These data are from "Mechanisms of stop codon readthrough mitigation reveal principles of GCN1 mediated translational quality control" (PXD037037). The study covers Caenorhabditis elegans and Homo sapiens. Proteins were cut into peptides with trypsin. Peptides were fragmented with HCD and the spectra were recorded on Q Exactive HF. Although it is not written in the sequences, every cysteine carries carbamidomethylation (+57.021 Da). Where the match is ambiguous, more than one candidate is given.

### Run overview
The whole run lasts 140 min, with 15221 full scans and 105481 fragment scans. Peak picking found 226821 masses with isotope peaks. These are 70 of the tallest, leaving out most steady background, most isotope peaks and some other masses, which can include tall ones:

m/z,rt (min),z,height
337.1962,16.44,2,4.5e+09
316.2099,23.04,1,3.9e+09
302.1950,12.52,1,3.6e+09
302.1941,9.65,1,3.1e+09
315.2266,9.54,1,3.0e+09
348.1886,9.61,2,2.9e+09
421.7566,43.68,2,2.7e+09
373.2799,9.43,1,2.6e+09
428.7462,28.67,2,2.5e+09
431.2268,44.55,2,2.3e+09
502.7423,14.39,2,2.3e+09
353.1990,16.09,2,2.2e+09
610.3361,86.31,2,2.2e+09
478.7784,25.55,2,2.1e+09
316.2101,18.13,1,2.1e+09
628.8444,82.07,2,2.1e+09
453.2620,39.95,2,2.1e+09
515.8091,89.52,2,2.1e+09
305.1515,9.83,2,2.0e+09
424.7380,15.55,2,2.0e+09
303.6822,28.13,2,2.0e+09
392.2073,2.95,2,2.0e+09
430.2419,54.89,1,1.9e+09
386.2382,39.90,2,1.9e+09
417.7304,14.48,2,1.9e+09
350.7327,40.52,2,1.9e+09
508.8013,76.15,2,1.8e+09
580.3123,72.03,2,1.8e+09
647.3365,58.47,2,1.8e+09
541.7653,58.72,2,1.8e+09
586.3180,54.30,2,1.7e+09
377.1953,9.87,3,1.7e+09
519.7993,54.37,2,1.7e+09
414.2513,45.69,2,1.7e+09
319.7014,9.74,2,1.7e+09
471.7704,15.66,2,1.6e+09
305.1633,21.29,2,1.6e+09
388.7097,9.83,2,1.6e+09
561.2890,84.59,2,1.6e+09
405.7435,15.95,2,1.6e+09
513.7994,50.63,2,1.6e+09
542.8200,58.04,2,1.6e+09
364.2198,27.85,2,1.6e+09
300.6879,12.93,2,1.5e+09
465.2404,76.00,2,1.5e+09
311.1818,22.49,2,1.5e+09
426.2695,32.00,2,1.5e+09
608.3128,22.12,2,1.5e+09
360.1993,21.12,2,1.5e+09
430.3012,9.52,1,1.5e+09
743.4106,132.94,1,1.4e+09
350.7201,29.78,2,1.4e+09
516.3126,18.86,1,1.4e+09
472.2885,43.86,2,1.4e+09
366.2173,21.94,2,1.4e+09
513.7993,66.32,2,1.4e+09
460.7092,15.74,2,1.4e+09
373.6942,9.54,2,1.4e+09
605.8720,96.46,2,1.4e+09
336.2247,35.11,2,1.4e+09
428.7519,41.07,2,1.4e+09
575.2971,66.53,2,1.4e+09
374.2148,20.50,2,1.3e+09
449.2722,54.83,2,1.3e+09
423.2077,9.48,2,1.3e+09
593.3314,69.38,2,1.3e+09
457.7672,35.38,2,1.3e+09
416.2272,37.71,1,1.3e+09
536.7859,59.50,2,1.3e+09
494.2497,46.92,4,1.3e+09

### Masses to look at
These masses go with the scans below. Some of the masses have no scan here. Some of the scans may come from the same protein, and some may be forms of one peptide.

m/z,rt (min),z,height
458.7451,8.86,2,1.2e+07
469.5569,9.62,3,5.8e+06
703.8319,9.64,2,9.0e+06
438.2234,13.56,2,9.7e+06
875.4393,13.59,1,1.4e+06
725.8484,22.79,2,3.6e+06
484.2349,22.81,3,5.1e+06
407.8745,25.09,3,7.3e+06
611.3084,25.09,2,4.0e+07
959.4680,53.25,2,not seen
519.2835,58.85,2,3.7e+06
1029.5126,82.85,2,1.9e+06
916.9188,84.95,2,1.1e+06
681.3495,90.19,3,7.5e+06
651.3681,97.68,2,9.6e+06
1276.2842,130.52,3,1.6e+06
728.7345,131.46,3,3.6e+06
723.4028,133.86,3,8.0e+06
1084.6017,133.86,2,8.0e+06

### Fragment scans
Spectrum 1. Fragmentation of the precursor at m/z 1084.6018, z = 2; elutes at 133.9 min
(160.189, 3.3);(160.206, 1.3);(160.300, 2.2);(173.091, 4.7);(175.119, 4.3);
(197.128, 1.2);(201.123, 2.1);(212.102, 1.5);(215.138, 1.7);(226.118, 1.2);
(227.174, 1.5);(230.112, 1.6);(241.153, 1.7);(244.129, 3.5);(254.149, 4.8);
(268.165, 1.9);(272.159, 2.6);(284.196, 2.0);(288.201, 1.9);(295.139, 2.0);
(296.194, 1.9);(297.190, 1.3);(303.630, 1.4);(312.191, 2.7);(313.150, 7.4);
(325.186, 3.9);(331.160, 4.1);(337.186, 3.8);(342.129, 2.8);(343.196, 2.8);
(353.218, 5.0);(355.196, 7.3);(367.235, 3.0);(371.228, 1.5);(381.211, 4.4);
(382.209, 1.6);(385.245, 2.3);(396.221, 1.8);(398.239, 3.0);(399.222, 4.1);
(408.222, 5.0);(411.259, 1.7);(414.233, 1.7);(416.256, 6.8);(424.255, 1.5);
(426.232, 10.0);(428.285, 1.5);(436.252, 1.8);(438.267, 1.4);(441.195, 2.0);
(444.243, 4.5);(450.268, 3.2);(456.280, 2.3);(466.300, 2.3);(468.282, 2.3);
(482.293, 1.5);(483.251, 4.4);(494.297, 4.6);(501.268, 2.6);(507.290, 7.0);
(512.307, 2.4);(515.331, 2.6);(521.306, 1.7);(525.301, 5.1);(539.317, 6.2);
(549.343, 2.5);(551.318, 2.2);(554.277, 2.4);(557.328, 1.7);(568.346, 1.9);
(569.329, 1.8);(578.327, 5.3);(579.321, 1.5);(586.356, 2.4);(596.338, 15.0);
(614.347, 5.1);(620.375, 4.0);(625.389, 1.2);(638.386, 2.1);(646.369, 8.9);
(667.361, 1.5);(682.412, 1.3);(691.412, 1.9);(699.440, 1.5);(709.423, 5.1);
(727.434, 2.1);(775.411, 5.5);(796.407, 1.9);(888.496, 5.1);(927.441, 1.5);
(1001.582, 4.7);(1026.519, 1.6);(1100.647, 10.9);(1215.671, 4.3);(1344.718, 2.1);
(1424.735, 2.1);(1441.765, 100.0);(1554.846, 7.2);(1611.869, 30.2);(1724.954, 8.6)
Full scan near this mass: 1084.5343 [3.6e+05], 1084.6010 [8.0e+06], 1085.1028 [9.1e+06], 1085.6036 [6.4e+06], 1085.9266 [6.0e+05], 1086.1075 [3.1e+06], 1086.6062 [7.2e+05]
Identified fragments: 173.091: b2 | 175.119: y1 | 201.123: int. SL | 212.102: int. AAS-H2O | 226.118: b3-H2O | 227.174: int. LL | 230.112: int. AAS | 244.129: b3 | 254.149: int. ASL-H2O | 268.165: int. GLP | 272.159: int. ASL | 284.196: int. LLG | 288.201: y2 | 313.150: b4-H2O | 331.160: b4 | 342.129: int. PED | 343.196: int. AASL | 371.228: int. SLLG | 385.245: int. ASLL | 416.256: y3 | 426.232: b5-H2O | 441.195: int. PEDV | 444.243: b5 | 515.331: y4 | 539.317: b6-H2O | 554.277: int. PEDVL | 557.328: b6 | 586.356: a7 | 596.338: b7-H2O | 614.347: b7 | 646.369: y5 | 667.361: int. PEDVLL | 699.440: a8 | 709.423: b8-H2O | 727.434: b8 | 775.411: y6 | 888.496: y7 | 1001.582: y8 | 1100.647: y9 | 1215.671: y10 | 1344.718: y11 | 1424.735: y12-NH3 | 1441.765: y12 | 1554.846: y13 | 1611.869: y14 | 1724.954: y15
Best hit: TAASLLGLPEDVLLEMVQIR (0.99)
Protein: Unconventional myosin-XIX (MYO19, Q96H55, Homo sapiens)

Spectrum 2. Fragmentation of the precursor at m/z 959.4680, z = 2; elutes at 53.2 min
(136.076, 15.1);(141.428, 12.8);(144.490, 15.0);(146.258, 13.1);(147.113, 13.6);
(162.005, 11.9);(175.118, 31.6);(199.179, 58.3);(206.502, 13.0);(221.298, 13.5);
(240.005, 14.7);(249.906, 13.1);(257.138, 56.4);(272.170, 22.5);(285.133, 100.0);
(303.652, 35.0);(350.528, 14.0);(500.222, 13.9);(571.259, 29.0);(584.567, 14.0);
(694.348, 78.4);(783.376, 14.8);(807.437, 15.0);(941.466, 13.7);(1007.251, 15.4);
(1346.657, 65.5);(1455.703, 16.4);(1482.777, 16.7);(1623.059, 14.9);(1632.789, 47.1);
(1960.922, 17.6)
Identified fragments: 175.118: y1 | 257.138: a2 | 285.133: b2 | 500.222: b4 | 571.259: b5 | 1346.657: y12 | 1632.789: y15
Best hit: HFSQAPCSLSTSPLQTR via the M+1 peak (0.90)
Protein: Unconventional myosin-XIX (MYO19, Q96H55, Homo sapiens)

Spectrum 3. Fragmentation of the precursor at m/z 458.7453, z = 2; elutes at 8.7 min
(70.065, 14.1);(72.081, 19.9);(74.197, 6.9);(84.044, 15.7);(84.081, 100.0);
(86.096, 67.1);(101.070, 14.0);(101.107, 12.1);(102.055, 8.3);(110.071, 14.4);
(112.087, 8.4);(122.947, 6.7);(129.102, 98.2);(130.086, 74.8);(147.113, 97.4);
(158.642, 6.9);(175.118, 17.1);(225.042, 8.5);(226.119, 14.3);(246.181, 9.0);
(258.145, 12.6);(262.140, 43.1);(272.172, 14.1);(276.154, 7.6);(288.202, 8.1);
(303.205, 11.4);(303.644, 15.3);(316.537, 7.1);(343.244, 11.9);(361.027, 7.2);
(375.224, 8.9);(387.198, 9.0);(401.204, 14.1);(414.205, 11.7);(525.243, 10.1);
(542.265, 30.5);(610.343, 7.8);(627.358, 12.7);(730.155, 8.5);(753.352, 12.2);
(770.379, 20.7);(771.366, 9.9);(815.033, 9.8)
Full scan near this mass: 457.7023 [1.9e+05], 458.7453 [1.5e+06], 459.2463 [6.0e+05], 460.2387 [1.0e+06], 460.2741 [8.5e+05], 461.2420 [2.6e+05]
Identified fragments: 84.044: imm(E-H2O) | 84.081: imm(K-NH3) | 86.096: imm(L/I) | 101.070: a1 | 101.107: imm(K) | 102.055: imm(E) | 112.087: imm(R-NH3) | 129.102: y1-H2O | 130.086: y1-NH3 | 147.113: y1 | 262.140: y2 | 375.224: y3 | 414.205: b3 | 525.243: b4-NH3 | 542.265: b4 | 753.352: b6-NH3 | 770.379: b6
Best hit: QREQLDK (0.55)
Protein: Golgi membrane protein 1 (GOLM1, Q8NBJ4, Homo sapiens), if the peptide is right

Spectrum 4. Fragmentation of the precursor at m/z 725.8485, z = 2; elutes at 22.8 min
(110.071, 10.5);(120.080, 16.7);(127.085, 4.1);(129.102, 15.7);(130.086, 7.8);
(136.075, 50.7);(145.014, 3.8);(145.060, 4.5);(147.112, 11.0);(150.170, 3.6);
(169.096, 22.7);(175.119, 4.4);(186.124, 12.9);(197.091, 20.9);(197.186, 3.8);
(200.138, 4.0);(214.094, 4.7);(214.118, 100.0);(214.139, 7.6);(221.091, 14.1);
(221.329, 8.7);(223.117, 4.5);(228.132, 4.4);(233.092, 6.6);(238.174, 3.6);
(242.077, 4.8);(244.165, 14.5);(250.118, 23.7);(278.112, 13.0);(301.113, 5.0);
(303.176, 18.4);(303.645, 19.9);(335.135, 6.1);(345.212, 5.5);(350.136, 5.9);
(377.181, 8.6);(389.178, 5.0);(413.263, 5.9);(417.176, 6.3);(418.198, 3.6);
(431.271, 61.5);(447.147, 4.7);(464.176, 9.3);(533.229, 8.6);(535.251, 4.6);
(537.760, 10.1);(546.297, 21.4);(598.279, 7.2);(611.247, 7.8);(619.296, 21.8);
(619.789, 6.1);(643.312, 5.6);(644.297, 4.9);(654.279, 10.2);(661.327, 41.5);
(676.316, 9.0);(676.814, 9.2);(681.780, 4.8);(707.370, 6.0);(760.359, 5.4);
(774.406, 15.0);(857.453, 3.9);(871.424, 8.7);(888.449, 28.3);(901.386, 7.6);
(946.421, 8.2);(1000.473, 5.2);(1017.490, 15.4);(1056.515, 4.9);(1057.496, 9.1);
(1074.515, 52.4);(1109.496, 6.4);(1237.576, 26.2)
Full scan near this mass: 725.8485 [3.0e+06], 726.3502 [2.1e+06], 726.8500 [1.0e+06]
Identified fragments: 129.102: y1-H2O | 130.086: y1-NH3 | 136.075: imm(Y) | 147.112: y1 | 186.124: a2 | 197.091: b2-NH3 | 200.138: int. NI-CO | 214.118: b2 | 221.091: int. YG | 228.132: int. NI | 250.118: int. NY-CO | 278.112: int. NY | 301.113: int. GEN | 335.135: int. NYG | 350.136: int. YGE | 377.181: b3 | 413.263: y3-H2O | 417.176: b4-NH3 | 431.271: y3 | 464.176: int. NYGE | 537.760: y9++ | 546.297: y4 | 619.296: y10++ | 643.312: y5-H2O | 644.297: y5-NH3 | 661.327: y5 | 676.316: y11++ | 676.814: y11++ M+1 | 774.406: y6 | 871.424: y7-NH3 | 888.449: y7 | 1000.473: y8-NH3 | 1017.490: y8 | 1056.515: y9-H2O | 1057.496: y9-NH3 | 1074.515: y9 | 1237.576: y10
Best hit: VNYGENIDDQRK (0.99)
Protein: Beta-galactosidase-1-like protein 2 (GLB1L2, Q8IW92, Homo sapiens)

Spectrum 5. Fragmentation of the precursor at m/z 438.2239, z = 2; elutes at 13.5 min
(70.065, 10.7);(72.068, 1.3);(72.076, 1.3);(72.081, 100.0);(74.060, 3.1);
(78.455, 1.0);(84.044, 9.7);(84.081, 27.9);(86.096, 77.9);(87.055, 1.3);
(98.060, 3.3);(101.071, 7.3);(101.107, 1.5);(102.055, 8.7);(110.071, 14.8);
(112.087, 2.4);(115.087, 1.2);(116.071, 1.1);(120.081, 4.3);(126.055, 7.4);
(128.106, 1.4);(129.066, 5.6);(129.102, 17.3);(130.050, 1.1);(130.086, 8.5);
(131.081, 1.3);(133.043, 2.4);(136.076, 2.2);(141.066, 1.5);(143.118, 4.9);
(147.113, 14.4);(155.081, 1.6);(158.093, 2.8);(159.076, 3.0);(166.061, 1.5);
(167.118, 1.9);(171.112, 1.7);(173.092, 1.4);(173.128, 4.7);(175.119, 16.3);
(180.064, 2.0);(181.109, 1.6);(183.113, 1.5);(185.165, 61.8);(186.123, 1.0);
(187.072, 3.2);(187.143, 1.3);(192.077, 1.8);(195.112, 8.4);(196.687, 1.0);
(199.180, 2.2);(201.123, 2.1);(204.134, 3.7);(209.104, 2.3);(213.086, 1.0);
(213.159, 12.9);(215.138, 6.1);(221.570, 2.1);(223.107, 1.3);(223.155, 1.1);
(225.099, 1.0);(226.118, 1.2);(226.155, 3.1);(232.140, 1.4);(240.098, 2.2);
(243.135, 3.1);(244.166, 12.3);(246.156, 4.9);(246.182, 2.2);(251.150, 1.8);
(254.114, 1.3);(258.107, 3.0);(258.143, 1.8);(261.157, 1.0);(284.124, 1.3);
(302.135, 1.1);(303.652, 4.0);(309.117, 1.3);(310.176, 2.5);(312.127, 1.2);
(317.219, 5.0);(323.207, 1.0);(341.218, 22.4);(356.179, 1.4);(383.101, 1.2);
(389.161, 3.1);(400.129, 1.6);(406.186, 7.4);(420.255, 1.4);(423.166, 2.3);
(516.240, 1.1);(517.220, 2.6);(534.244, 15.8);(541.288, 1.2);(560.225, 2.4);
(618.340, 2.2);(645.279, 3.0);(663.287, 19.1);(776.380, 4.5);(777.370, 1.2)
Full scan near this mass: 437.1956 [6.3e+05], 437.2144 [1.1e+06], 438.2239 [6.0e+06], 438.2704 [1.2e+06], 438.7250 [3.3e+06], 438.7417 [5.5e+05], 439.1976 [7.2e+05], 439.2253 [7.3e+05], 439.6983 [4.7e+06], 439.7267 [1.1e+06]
Identified fragments: 72.081: imm(V) | 84.044: imm(E-H2O) | 86.096: imm(L/I) | 101.071: imm(Q) | 102.055: imm(E) | 112.087: imm(R-NH3) | 133.043: imm(C(cam)) | 158.093: y1-NH3 | 175.119: y1 | 185.165: a2 | 213.159: b2 | 215.138: int. LE-CO | 240.098: int. EQ-H2O | 243.135: int. LE | 246.156: y2 | 258.107: int. EQ | 389.161: y3-NH3 | 406.186: y3 | 517.220: y4-NH3 | 534.244: y4 | 645.279: y5-H2O | 663.287: y5
Best hit: VLEQCAR (0.99)
Protein: Unconventional myosin-XIX (MYO19, Q96H55, Homo sapiens)

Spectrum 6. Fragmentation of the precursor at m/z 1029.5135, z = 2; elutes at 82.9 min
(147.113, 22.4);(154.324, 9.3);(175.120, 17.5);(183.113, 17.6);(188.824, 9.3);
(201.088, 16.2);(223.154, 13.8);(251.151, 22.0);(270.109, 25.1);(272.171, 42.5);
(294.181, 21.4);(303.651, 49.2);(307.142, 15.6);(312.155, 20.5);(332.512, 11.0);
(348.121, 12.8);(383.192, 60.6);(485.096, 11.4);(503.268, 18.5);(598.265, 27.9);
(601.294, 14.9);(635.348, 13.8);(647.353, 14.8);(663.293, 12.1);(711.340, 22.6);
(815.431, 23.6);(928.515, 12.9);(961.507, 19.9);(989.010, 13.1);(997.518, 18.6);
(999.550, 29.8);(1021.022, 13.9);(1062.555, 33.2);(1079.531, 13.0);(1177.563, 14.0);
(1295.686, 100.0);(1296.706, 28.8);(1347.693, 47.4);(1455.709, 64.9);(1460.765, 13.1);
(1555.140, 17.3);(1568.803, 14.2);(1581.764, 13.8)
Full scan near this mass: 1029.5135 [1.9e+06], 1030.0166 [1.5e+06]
Identified fragments: 147.113: y1 | 201.088: b2 | 294.181: y2 | 348.121: b3 | 598.265: b5 | 635.348: y5 | 647.353: b6-CH4SO | 711.340: b6 | 961.507: y8 | 997.518: precursor-CH4SO++ | 1062.555: y9 | 1079.531: b10-H2O | 1177.563: y10 | 1347.693: y12 | 1460.765: y13
Best hit: EAM(ox)LHLGIDTPTQNNIFK (0.99)
Protein: Unconventional myosin-XIX (MYO19, Q96H55, Homo sapiens)

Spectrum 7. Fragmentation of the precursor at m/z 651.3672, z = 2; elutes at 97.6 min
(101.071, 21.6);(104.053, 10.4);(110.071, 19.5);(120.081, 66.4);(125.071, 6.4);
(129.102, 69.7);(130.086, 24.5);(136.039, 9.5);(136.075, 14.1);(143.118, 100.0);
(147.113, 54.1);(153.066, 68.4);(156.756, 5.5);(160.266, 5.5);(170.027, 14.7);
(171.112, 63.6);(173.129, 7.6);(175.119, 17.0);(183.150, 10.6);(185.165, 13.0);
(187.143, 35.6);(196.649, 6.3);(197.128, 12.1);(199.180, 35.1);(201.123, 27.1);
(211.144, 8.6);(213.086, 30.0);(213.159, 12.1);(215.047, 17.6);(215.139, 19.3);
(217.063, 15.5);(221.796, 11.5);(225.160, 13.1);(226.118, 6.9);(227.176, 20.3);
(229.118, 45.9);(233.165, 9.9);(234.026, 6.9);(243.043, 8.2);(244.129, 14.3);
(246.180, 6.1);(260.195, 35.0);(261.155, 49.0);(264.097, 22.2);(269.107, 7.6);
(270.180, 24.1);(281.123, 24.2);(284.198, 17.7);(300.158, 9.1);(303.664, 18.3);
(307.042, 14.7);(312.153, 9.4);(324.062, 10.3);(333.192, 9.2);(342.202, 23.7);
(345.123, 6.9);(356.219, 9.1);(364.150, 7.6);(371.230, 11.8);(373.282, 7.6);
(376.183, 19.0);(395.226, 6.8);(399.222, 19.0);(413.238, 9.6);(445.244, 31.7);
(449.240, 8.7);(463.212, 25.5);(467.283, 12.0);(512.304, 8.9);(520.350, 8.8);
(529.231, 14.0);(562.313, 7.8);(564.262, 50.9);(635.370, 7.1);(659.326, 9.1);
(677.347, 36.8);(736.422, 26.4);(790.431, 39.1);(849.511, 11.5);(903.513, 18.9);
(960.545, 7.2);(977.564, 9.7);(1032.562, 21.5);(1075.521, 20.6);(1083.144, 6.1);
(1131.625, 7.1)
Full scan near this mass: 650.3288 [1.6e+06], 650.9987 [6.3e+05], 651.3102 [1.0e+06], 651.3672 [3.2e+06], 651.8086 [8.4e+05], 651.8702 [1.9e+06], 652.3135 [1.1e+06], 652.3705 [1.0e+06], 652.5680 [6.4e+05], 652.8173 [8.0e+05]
Identified fragments: 129.102: y1-H2O | 130.086: y1-NH3 | 143.118: a2 | 147.113: y1 | 171.112: b2 | 244.129: y2-NH3 | 261.155: y2 | 270.180: b3 | 342.202: int. IVE | 356.219: int. ELL | 371.230: a4 | 376.183: y3 | 399.222: b4 | 463.212: y4 | 512.304: b5 | 564.262: y5 | 677.347: y6 | 790.431: y7 | 903.513: y8 | 1032.562: y9 | 1131.625: y10
Best hit: GIVELLLTSDNK (0.99)
Protein: Beta-galactosidase-1-like protein 2 (GLB1L2, Q8IW92, Homo sapiens)

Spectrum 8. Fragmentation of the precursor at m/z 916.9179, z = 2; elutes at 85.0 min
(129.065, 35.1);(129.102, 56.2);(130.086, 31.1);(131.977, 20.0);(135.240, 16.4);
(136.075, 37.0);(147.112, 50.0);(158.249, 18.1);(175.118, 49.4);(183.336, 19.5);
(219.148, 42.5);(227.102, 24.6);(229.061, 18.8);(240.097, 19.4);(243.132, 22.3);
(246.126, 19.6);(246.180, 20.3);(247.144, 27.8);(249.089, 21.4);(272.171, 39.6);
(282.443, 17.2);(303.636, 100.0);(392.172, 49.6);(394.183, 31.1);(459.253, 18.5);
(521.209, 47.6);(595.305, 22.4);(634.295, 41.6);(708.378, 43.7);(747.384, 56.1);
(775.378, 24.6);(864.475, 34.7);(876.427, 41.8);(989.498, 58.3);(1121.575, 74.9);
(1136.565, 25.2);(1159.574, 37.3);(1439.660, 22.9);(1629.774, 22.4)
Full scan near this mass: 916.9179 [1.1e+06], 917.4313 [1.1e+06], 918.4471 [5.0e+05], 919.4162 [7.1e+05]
Identified fragments: 175.118: y1 | 219.148: a2 | 247.144: b2 | 392.172: y3 | 394.183: b3 | 521.209: y4 | 634.295: y5 | 747.384: y6 | 876.427: y7 | 989.498: y8 | 1136.565: y9 | 1159.574: y10-CH4SO | 1439.660: y12
Best hit: VFM(ox)TDSM(ox)LELLECGR (0.90)
Protein: Unconventional myosin-XIX (MYO19, Q96H55, Homo sapiens)

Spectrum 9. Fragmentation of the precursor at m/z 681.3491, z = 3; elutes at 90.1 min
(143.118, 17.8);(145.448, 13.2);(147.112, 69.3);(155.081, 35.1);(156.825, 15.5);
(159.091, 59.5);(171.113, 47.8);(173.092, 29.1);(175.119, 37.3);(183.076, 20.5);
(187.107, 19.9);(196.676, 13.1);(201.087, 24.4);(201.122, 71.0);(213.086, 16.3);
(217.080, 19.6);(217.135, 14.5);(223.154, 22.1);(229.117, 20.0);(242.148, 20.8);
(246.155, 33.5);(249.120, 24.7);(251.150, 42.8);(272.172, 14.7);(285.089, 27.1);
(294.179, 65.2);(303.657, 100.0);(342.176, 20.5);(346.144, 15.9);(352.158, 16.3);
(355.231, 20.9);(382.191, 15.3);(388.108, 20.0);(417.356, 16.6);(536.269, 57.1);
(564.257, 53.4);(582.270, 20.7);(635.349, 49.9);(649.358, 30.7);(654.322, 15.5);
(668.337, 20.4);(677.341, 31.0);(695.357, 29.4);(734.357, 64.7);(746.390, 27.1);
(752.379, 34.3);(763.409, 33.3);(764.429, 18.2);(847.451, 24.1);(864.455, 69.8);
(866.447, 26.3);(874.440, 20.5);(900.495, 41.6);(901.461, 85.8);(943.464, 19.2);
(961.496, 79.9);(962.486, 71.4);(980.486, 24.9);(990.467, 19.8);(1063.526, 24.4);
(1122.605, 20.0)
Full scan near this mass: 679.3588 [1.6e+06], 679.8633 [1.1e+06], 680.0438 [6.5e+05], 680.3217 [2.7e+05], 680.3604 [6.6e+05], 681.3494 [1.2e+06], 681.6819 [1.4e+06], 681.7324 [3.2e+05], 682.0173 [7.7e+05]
Relative to scan 6, the neutral mass is about 15.99 Da lighter. Recurring here: that scan's b2, y1, y2 and y5. Moved by the same mass: that scan's b5 to 582.270, b6 to 695.357.
Identified fragments: 143.118: int. LG-CO | 147.112: y1 | 171.113: int. LG | 173.092: a2 | 183.076: b2-H2O | 201.087: b2 | 201.122: int. ID-CO | 217.080: int. DT | 223.154: int. LH-CO | 229.117: int. ID | 251.150: int. LH | 294.179: y2 | 342.176: int. NNI | 382.191: int. MLH | 564.257: b5-H2O | 582.270: b5 | 635.349: y5 | 668.337: int. PTQNNI | 677.341: b6-H2O | 695.357: b6 | 734.357: b7-H2O | 752.379: b7 | 763.409: y6 | 847.451: b8-H2O | 864.455: y7 | 980.486: b9 | 1063.526: b10-H2O
Best hit: EAMLHLGIDTPTQNNIFK (0.99)
Protein: Unconventional myosin-XIX (MYO19, Q96H55, Homo sapiens)

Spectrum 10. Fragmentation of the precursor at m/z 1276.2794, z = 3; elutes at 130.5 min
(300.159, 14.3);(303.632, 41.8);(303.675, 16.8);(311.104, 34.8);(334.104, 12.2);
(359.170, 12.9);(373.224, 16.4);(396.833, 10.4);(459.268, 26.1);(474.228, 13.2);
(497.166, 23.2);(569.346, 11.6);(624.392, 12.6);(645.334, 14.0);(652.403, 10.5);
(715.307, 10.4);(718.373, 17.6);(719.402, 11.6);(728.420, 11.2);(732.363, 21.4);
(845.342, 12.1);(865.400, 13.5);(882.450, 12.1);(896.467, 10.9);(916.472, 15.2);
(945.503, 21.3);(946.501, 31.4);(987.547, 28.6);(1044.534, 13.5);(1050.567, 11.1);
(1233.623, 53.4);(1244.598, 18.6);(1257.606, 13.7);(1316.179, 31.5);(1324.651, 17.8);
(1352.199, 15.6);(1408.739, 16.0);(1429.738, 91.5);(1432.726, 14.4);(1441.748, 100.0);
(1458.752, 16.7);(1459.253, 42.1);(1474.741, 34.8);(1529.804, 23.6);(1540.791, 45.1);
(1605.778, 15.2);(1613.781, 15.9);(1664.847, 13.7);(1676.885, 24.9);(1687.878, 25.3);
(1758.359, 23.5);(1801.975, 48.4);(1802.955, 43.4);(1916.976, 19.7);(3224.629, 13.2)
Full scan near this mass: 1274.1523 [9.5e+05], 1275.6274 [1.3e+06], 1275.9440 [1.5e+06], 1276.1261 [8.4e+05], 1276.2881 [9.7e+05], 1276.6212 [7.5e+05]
Identified fragments: 311.104: b2 | 334.104: int. M(ox)AD | 373.224: int. PFK | 497.166: b4 | 645.334: y5 | 732.363: y6 | 1233.623: y10 | 1316.179: y23++ | 1408.739: y25++ | 1429.738: y12 | 1459.253: y26++ | 1540.791: y27++ | 1605.778: y28-NH3++ | 1664.847: y29++ | 1687.878: y14-NH3 | 1801.975: y15 | 1916.976: y16
Best hit: YM(ox)ADTFYTNAGCTLVALN(deam)PFKPVPQLYSPELMR via the M+2 peak (0.85) / YM(ox)ADTFYTN(deam)AGCTLVALNPFKPVPQLYSPELMR via the M+2 peak (0.05)
Protein: Unconventional myosin-XIX (MYO19, Q96H55, Homo sapiens)

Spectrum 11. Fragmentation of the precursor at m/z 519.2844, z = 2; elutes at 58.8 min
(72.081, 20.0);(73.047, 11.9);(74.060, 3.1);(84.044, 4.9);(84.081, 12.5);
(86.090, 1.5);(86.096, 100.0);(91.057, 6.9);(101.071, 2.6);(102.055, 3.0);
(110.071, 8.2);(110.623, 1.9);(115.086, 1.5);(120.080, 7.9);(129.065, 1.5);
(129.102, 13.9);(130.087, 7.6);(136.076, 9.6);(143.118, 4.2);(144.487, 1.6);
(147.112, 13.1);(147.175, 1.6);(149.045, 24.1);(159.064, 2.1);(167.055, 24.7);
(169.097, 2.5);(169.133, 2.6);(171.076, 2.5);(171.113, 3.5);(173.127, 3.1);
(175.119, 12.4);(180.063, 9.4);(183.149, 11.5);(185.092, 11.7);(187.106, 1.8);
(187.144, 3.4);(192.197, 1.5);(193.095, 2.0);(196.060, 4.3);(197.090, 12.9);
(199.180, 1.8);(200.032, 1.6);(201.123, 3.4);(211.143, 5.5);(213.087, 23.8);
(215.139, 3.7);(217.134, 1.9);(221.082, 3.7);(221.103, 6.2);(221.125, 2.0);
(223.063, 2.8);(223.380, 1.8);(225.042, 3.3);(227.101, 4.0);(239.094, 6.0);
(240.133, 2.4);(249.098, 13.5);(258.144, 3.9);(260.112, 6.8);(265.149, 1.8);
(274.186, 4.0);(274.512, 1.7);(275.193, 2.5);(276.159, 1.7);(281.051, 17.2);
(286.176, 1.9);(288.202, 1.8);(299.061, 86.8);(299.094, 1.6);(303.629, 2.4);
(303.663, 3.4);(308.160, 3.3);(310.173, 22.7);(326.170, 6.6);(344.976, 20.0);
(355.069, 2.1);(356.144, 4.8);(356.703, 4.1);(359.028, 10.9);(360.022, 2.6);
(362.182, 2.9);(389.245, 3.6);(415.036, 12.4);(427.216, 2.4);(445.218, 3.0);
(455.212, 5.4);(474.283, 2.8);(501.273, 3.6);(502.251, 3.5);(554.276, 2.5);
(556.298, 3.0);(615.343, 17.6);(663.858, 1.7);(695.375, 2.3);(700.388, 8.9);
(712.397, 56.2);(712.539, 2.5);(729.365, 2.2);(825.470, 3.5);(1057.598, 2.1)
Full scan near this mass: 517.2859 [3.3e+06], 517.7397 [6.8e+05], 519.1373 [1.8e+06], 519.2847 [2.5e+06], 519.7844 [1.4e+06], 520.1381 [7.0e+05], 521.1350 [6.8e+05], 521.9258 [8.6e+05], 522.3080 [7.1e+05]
Identified fragments: 74.060: imm(T) | 84.044: imm(E-H2O) | 86.096: imm(L/I) | 102.055: imm(E) | 175.119: y1 | 185.092: a2 | 213.087: b2 | 308.160: b3-H2O | 326.170: b3 | 356.703: y6++ | 389.245: y3 | 615.343: y5 | 695.375: y6-NH3 | 712.397: y6
Best hit: DPIPPELTR (0.95)
Protein: Unconventional myosin-XIX (MYO19, Q96H55, Homo sapiens)

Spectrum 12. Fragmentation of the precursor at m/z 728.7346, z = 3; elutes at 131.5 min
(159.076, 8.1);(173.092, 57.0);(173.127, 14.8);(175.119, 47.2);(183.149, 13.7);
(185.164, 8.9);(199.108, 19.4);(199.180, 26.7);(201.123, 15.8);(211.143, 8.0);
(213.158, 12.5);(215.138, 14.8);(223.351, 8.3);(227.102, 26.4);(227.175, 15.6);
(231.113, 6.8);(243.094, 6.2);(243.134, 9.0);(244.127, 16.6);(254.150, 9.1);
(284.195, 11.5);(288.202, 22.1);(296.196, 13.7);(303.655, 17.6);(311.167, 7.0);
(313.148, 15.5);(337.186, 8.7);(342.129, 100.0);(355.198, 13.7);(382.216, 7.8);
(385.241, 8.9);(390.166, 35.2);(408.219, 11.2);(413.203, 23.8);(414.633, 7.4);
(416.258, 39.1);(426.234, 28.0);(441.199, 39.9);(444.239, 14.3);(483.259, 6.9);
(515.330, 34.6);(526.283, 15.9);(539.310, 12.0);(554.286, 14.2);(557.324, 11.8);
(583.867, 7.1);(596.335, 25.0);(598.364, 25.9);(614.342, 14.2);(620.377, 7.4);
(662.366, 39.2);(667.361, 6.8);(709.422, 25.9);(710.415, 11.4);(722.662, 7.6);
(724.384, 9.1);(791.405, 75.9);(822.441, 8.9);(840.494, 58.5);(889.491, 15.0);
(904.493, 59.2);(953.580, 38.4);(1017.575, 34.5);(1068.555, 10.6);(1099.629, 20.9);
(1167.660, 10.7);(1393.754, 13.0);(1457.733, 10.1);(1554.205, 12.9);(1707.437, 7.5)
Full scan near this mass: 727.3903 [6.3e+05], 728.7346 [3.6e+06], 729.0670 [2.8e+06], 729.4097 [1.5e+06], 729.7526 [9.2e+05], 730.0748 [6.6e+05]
Against scan 1, this peptide measures about 15.99 Da heavier. Shared peaks include scan 1's b3, b5, b6, b7, y1, y2, y3 and y4. Moved by the same mass: that scan's y5 to 662.366, y6 to 791.405, y7 to 904.493, y8 to 1017.575.
Identified fragments: 159.076: int. AS | 173.092: b2 | 173.127: int. SL-CO | 175.119: y1 | 183.149: int. LP-CO | 185.164: int. VL-CO | 199.108: int. PE-CO | 199.180: int. LL-CO | 201.123: int. SL | 211.143: int. LP | 213.158: int. VL | 215.138: int. LE-CO | 227.102: int. PE | 227.175: int. LL | 243.134: int. LE | 244.127: b3 | 284.195: int. LLG | 288.202: y2 | 313.148: b4-H2O | 342.129: int. PED | 385.241: int. ASLL | 390.166: int. LEM(ox) | 416.258: y3 | 426.234: b5-H2O | 441.199: int. PEDV | 444.239: b5 | 515.330: y4 | 539.310: b6-H2O | 557.324: b6 | 596.335: b7-H2O | 598.364: y5-CH4SO | 614.342: b7 | 662.366: y5 | 667.361: int. PEDVLL | 709.422: b8-H2O | 791.405: y6 | 840.494: y7-CH4SO | 904.493: y7 | 953.580: y8-CH4SO | 1017.575: y8 | 1068.555: b11 | 1099.629: y9-NH3
Best hit: TAASLLGLPEDVLLEM(ox)VQIR (0.99)
Protein: Unconventional myosin-XIX (MYO19, Q96H55, Homo sapiens)

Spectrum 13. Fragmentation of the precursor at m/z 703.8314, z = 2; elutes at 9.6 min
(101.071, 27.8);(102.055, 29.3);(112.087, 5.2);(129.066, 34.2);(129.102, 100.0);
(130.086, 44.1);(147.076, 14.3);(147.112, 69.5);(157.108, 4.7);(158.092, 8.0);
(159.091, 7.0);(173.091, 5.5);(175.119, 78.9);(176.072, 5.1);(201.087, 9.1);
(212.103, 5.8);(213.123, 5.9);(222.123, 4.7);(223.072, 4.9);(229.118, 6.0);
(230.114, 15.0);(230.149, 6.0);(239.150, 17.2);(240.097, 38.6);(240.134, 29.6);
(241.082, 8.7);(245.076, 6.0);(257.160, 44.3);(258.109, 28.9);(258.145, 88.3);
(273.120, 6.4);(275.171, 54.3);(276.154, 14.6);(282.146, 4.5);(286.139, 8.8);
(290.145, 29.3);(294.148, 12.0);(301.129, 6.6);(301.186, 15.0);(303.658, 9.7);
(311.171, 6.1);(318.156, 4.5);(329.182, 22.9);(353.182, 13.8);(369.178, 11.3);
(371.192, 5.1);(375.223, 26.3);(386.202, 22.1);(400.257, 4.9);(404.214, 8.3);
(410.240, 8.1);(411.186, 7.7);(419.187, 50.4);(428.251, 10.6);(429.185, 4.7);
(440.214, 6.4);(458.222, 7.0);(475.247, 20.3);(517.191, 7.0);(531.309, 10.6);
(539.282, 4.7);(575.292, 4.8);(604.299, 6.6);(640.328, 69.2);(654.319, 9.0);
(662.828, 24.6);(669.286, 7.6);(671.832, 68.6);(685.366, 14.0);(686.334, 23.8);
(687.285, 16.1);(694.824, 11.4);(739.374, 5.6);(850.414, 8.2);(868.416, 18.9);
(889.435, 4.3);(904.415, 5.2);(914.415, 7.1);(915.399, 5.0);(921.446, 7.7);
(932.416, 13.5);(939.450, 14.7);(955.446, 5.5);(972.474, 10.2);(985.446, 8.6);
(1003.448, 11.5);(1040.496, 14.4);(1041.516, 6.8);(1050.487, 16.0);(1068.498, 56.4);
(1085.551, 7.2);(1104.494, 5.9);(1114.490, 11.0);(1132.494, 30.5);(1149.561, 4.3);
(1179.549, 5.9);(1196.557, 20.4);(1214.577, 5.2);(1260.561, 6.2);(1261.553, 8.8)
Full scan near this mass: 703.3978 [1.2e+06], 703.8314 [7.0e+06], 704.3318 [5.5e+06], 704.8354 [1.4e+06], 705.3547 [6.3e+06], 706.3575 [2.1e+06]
Identified fragments: 101.071: imm(Q) | 102.055: a1 | 112.087: imm(R-NH3) | 129.102: y1-H2O | 130.086: y1-NH3 | 147.112: y1 | 230.114: a2 | 240.097: b2-H2O | 241.082: b2-NH3 | 257.160: y2-H2O | 258.109: b2 | 258.145: y2-NH3 | 275.171: y2 | 353.182: b3-H2O | 371.192: b3 | 386.202: y3-H2O | 404.214: y3 | 458.222: y4-NH3 | 475.247: y4 | 575.292: y9++ | 604.299: y5 | 671.832: precursor-CH4SO++ | 694.824: precursor-H2O++ | 739.374: b6-CH4SO | 868.416: b7-CH4SO | 889.435: y7 | 904.415: a7 | 914.415: b7-H2O | 915.399: b7-NH3 | 932.416: b7 | 939.450: b8-CH4SO | 972.474: y8-CH4SO | 985.446: b8-H2O | 1003.448: b8 | 1068.498: b9-CH4SO | 1104.494: a9 | 1114.490: b9-H2O | 1132.494: b9 | 1149.561: y9 | 1196.557: b10-CH4SO | 1260.561: b10 | 1261.553: b10 M+1
Best hit: EQLM(ox)REEAEQK (0.99)
Protein: Caprin-1 (CAPRIN1, Q14444, Homo sapiens)

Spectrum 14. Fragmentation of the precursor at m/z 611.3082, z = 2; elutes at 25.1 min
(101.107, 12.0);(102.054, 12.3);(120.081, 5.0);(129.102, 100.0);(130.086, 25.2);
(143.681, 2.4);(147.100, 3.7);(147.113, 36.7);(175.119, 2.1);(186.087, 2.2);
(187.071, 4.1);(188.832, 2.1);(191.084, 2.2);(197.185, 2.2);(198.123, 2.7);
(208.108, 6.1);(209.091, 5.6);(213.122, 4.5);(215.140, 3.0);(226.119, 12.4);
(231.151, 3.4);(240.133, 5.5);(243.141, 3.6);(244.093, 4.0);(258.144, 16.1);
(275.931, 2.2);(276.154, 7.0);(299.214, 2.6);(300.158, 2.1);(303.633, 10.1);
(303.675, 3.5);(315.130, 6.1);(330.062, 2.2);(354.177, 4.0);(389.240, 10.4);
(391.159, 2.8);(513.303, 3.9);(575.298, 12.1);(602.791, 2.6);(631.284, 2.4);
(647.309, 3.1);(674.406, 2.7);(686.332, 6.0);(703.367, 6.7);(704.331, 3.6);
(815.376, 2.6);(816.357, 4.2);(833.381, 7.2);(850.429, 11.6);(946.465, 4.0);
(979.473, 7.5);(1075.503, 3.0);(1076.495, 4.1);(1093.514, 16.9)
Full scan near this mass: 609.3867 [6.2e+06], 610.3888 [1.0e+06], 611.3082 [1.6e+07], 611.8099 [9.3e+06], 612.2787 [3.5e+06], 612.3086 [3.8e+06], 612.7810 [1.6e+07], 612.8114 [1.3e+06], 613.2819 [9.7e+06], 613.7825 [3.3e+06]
Identified fragments: 101.107: a1 | 102.054: imm(E) | 120.081: imm(F) | 129.102: y1-H2O | 130.086: y1-NH3 | 147.113: y1 | 186.087: int. QG | 187.071: int. GE | 226.119: b2-NH3 | 243.141: b2 | 244.093: int. NE | 258.144: y2-H2O | 276.154: y2 | 315.130: int. QGE | 354.177: b3-H2O | 389.240: y3 | 391.159: int. NEF | 575.298: y5 | 602.791: precursor-NH3++ | 647.309: b5 | 686.332: b6-H2O | 703.367: y6 | 704.331: b6 | 815.376: b7-H2O | 816.357: b7-NH3 | 833.381: b7 | 850.429: y7 | 946.465: b8 | 979.473: y8 | 1075.503: b9 | 1076.495: y9-NH3 | 1093.514: y9
Best hit: KNEFQGELEK (0.99)
Protein: Golgi membrane protein 1 (GOLM1, Q8NBJ4, Homo sapiens)

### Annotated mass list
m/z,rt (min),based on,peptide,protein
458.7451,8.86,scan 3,QREQLDK (uncertain),"GOLM1, if the peptide is right"
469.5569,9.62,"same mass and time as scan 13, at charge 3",EQLM(ox)REEAEQK,CAPRIN1
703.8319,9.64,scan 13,EQLM(ox)REEAEQK,CAPRIN1
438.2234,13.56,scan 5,VLEQCAR,MYO19
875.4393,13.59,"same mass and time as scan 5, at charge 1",VLEQCAR,MYO19
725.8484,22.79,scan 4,VNYGENIDDQRK,GLB1L2
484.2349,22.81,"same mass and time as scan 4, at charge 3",VNYGENIDDQRK,GLB1L2
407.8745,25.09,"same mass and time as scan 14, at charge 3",KNEFQGELEK,GOLM1
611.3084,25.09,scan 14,KNEFQGELEK,GOLM1
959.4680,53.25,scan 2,HFSQAPCSLSTSPLQTR via the M+1 peak,MYO19
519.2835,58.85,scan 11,DPIPPELTR,MYO19
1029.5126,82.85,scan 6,EAM(ox)LHLGIDTPTQNNIFK,MYO19
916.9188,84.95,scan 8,VFM(ox)TDSM(ox)LELLECGR,MYO19
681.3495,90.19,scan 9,EAMLHLGIDTPTQNNIFK,MYO19
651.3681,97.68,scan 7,GIVELLLTSDNK,GLB1L2
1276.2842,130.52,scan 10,YM(ox)ADTFYTNAGCTLVALN(deam)PFKPVPQLYSPELMR via the M+2 peak,MYO19
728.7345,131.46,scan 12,TAASLLGLPEDVLLEM(ox)VQIR,MYO19
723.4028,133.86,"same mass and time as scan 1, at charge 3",TAASLLGLPEDVLLEMVQIR,MYO19
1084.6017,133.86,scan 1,TAASLLGLPEDVLLEMVQIR,MYO19

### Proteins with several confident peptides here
- Scans 1, 2, 5, 6, 8, 9, 10, 11 and 12: 7 peptides of Unconventional myosin-XIX (MYO19, Q96H55, Homo sapiens). These scans cover residues 59-91, 281-298, 333-352, 549-557, 743-757, 760-766 and 839-855 of its 970 residues.
- Scans 4 and 7: 2 peptides of Beta-galactosidase-1-like protein 2 (GLB1L2, Q8IW92, Homo sapiens). These scans cover residues 223-234 and 491-502 of its 636 residues.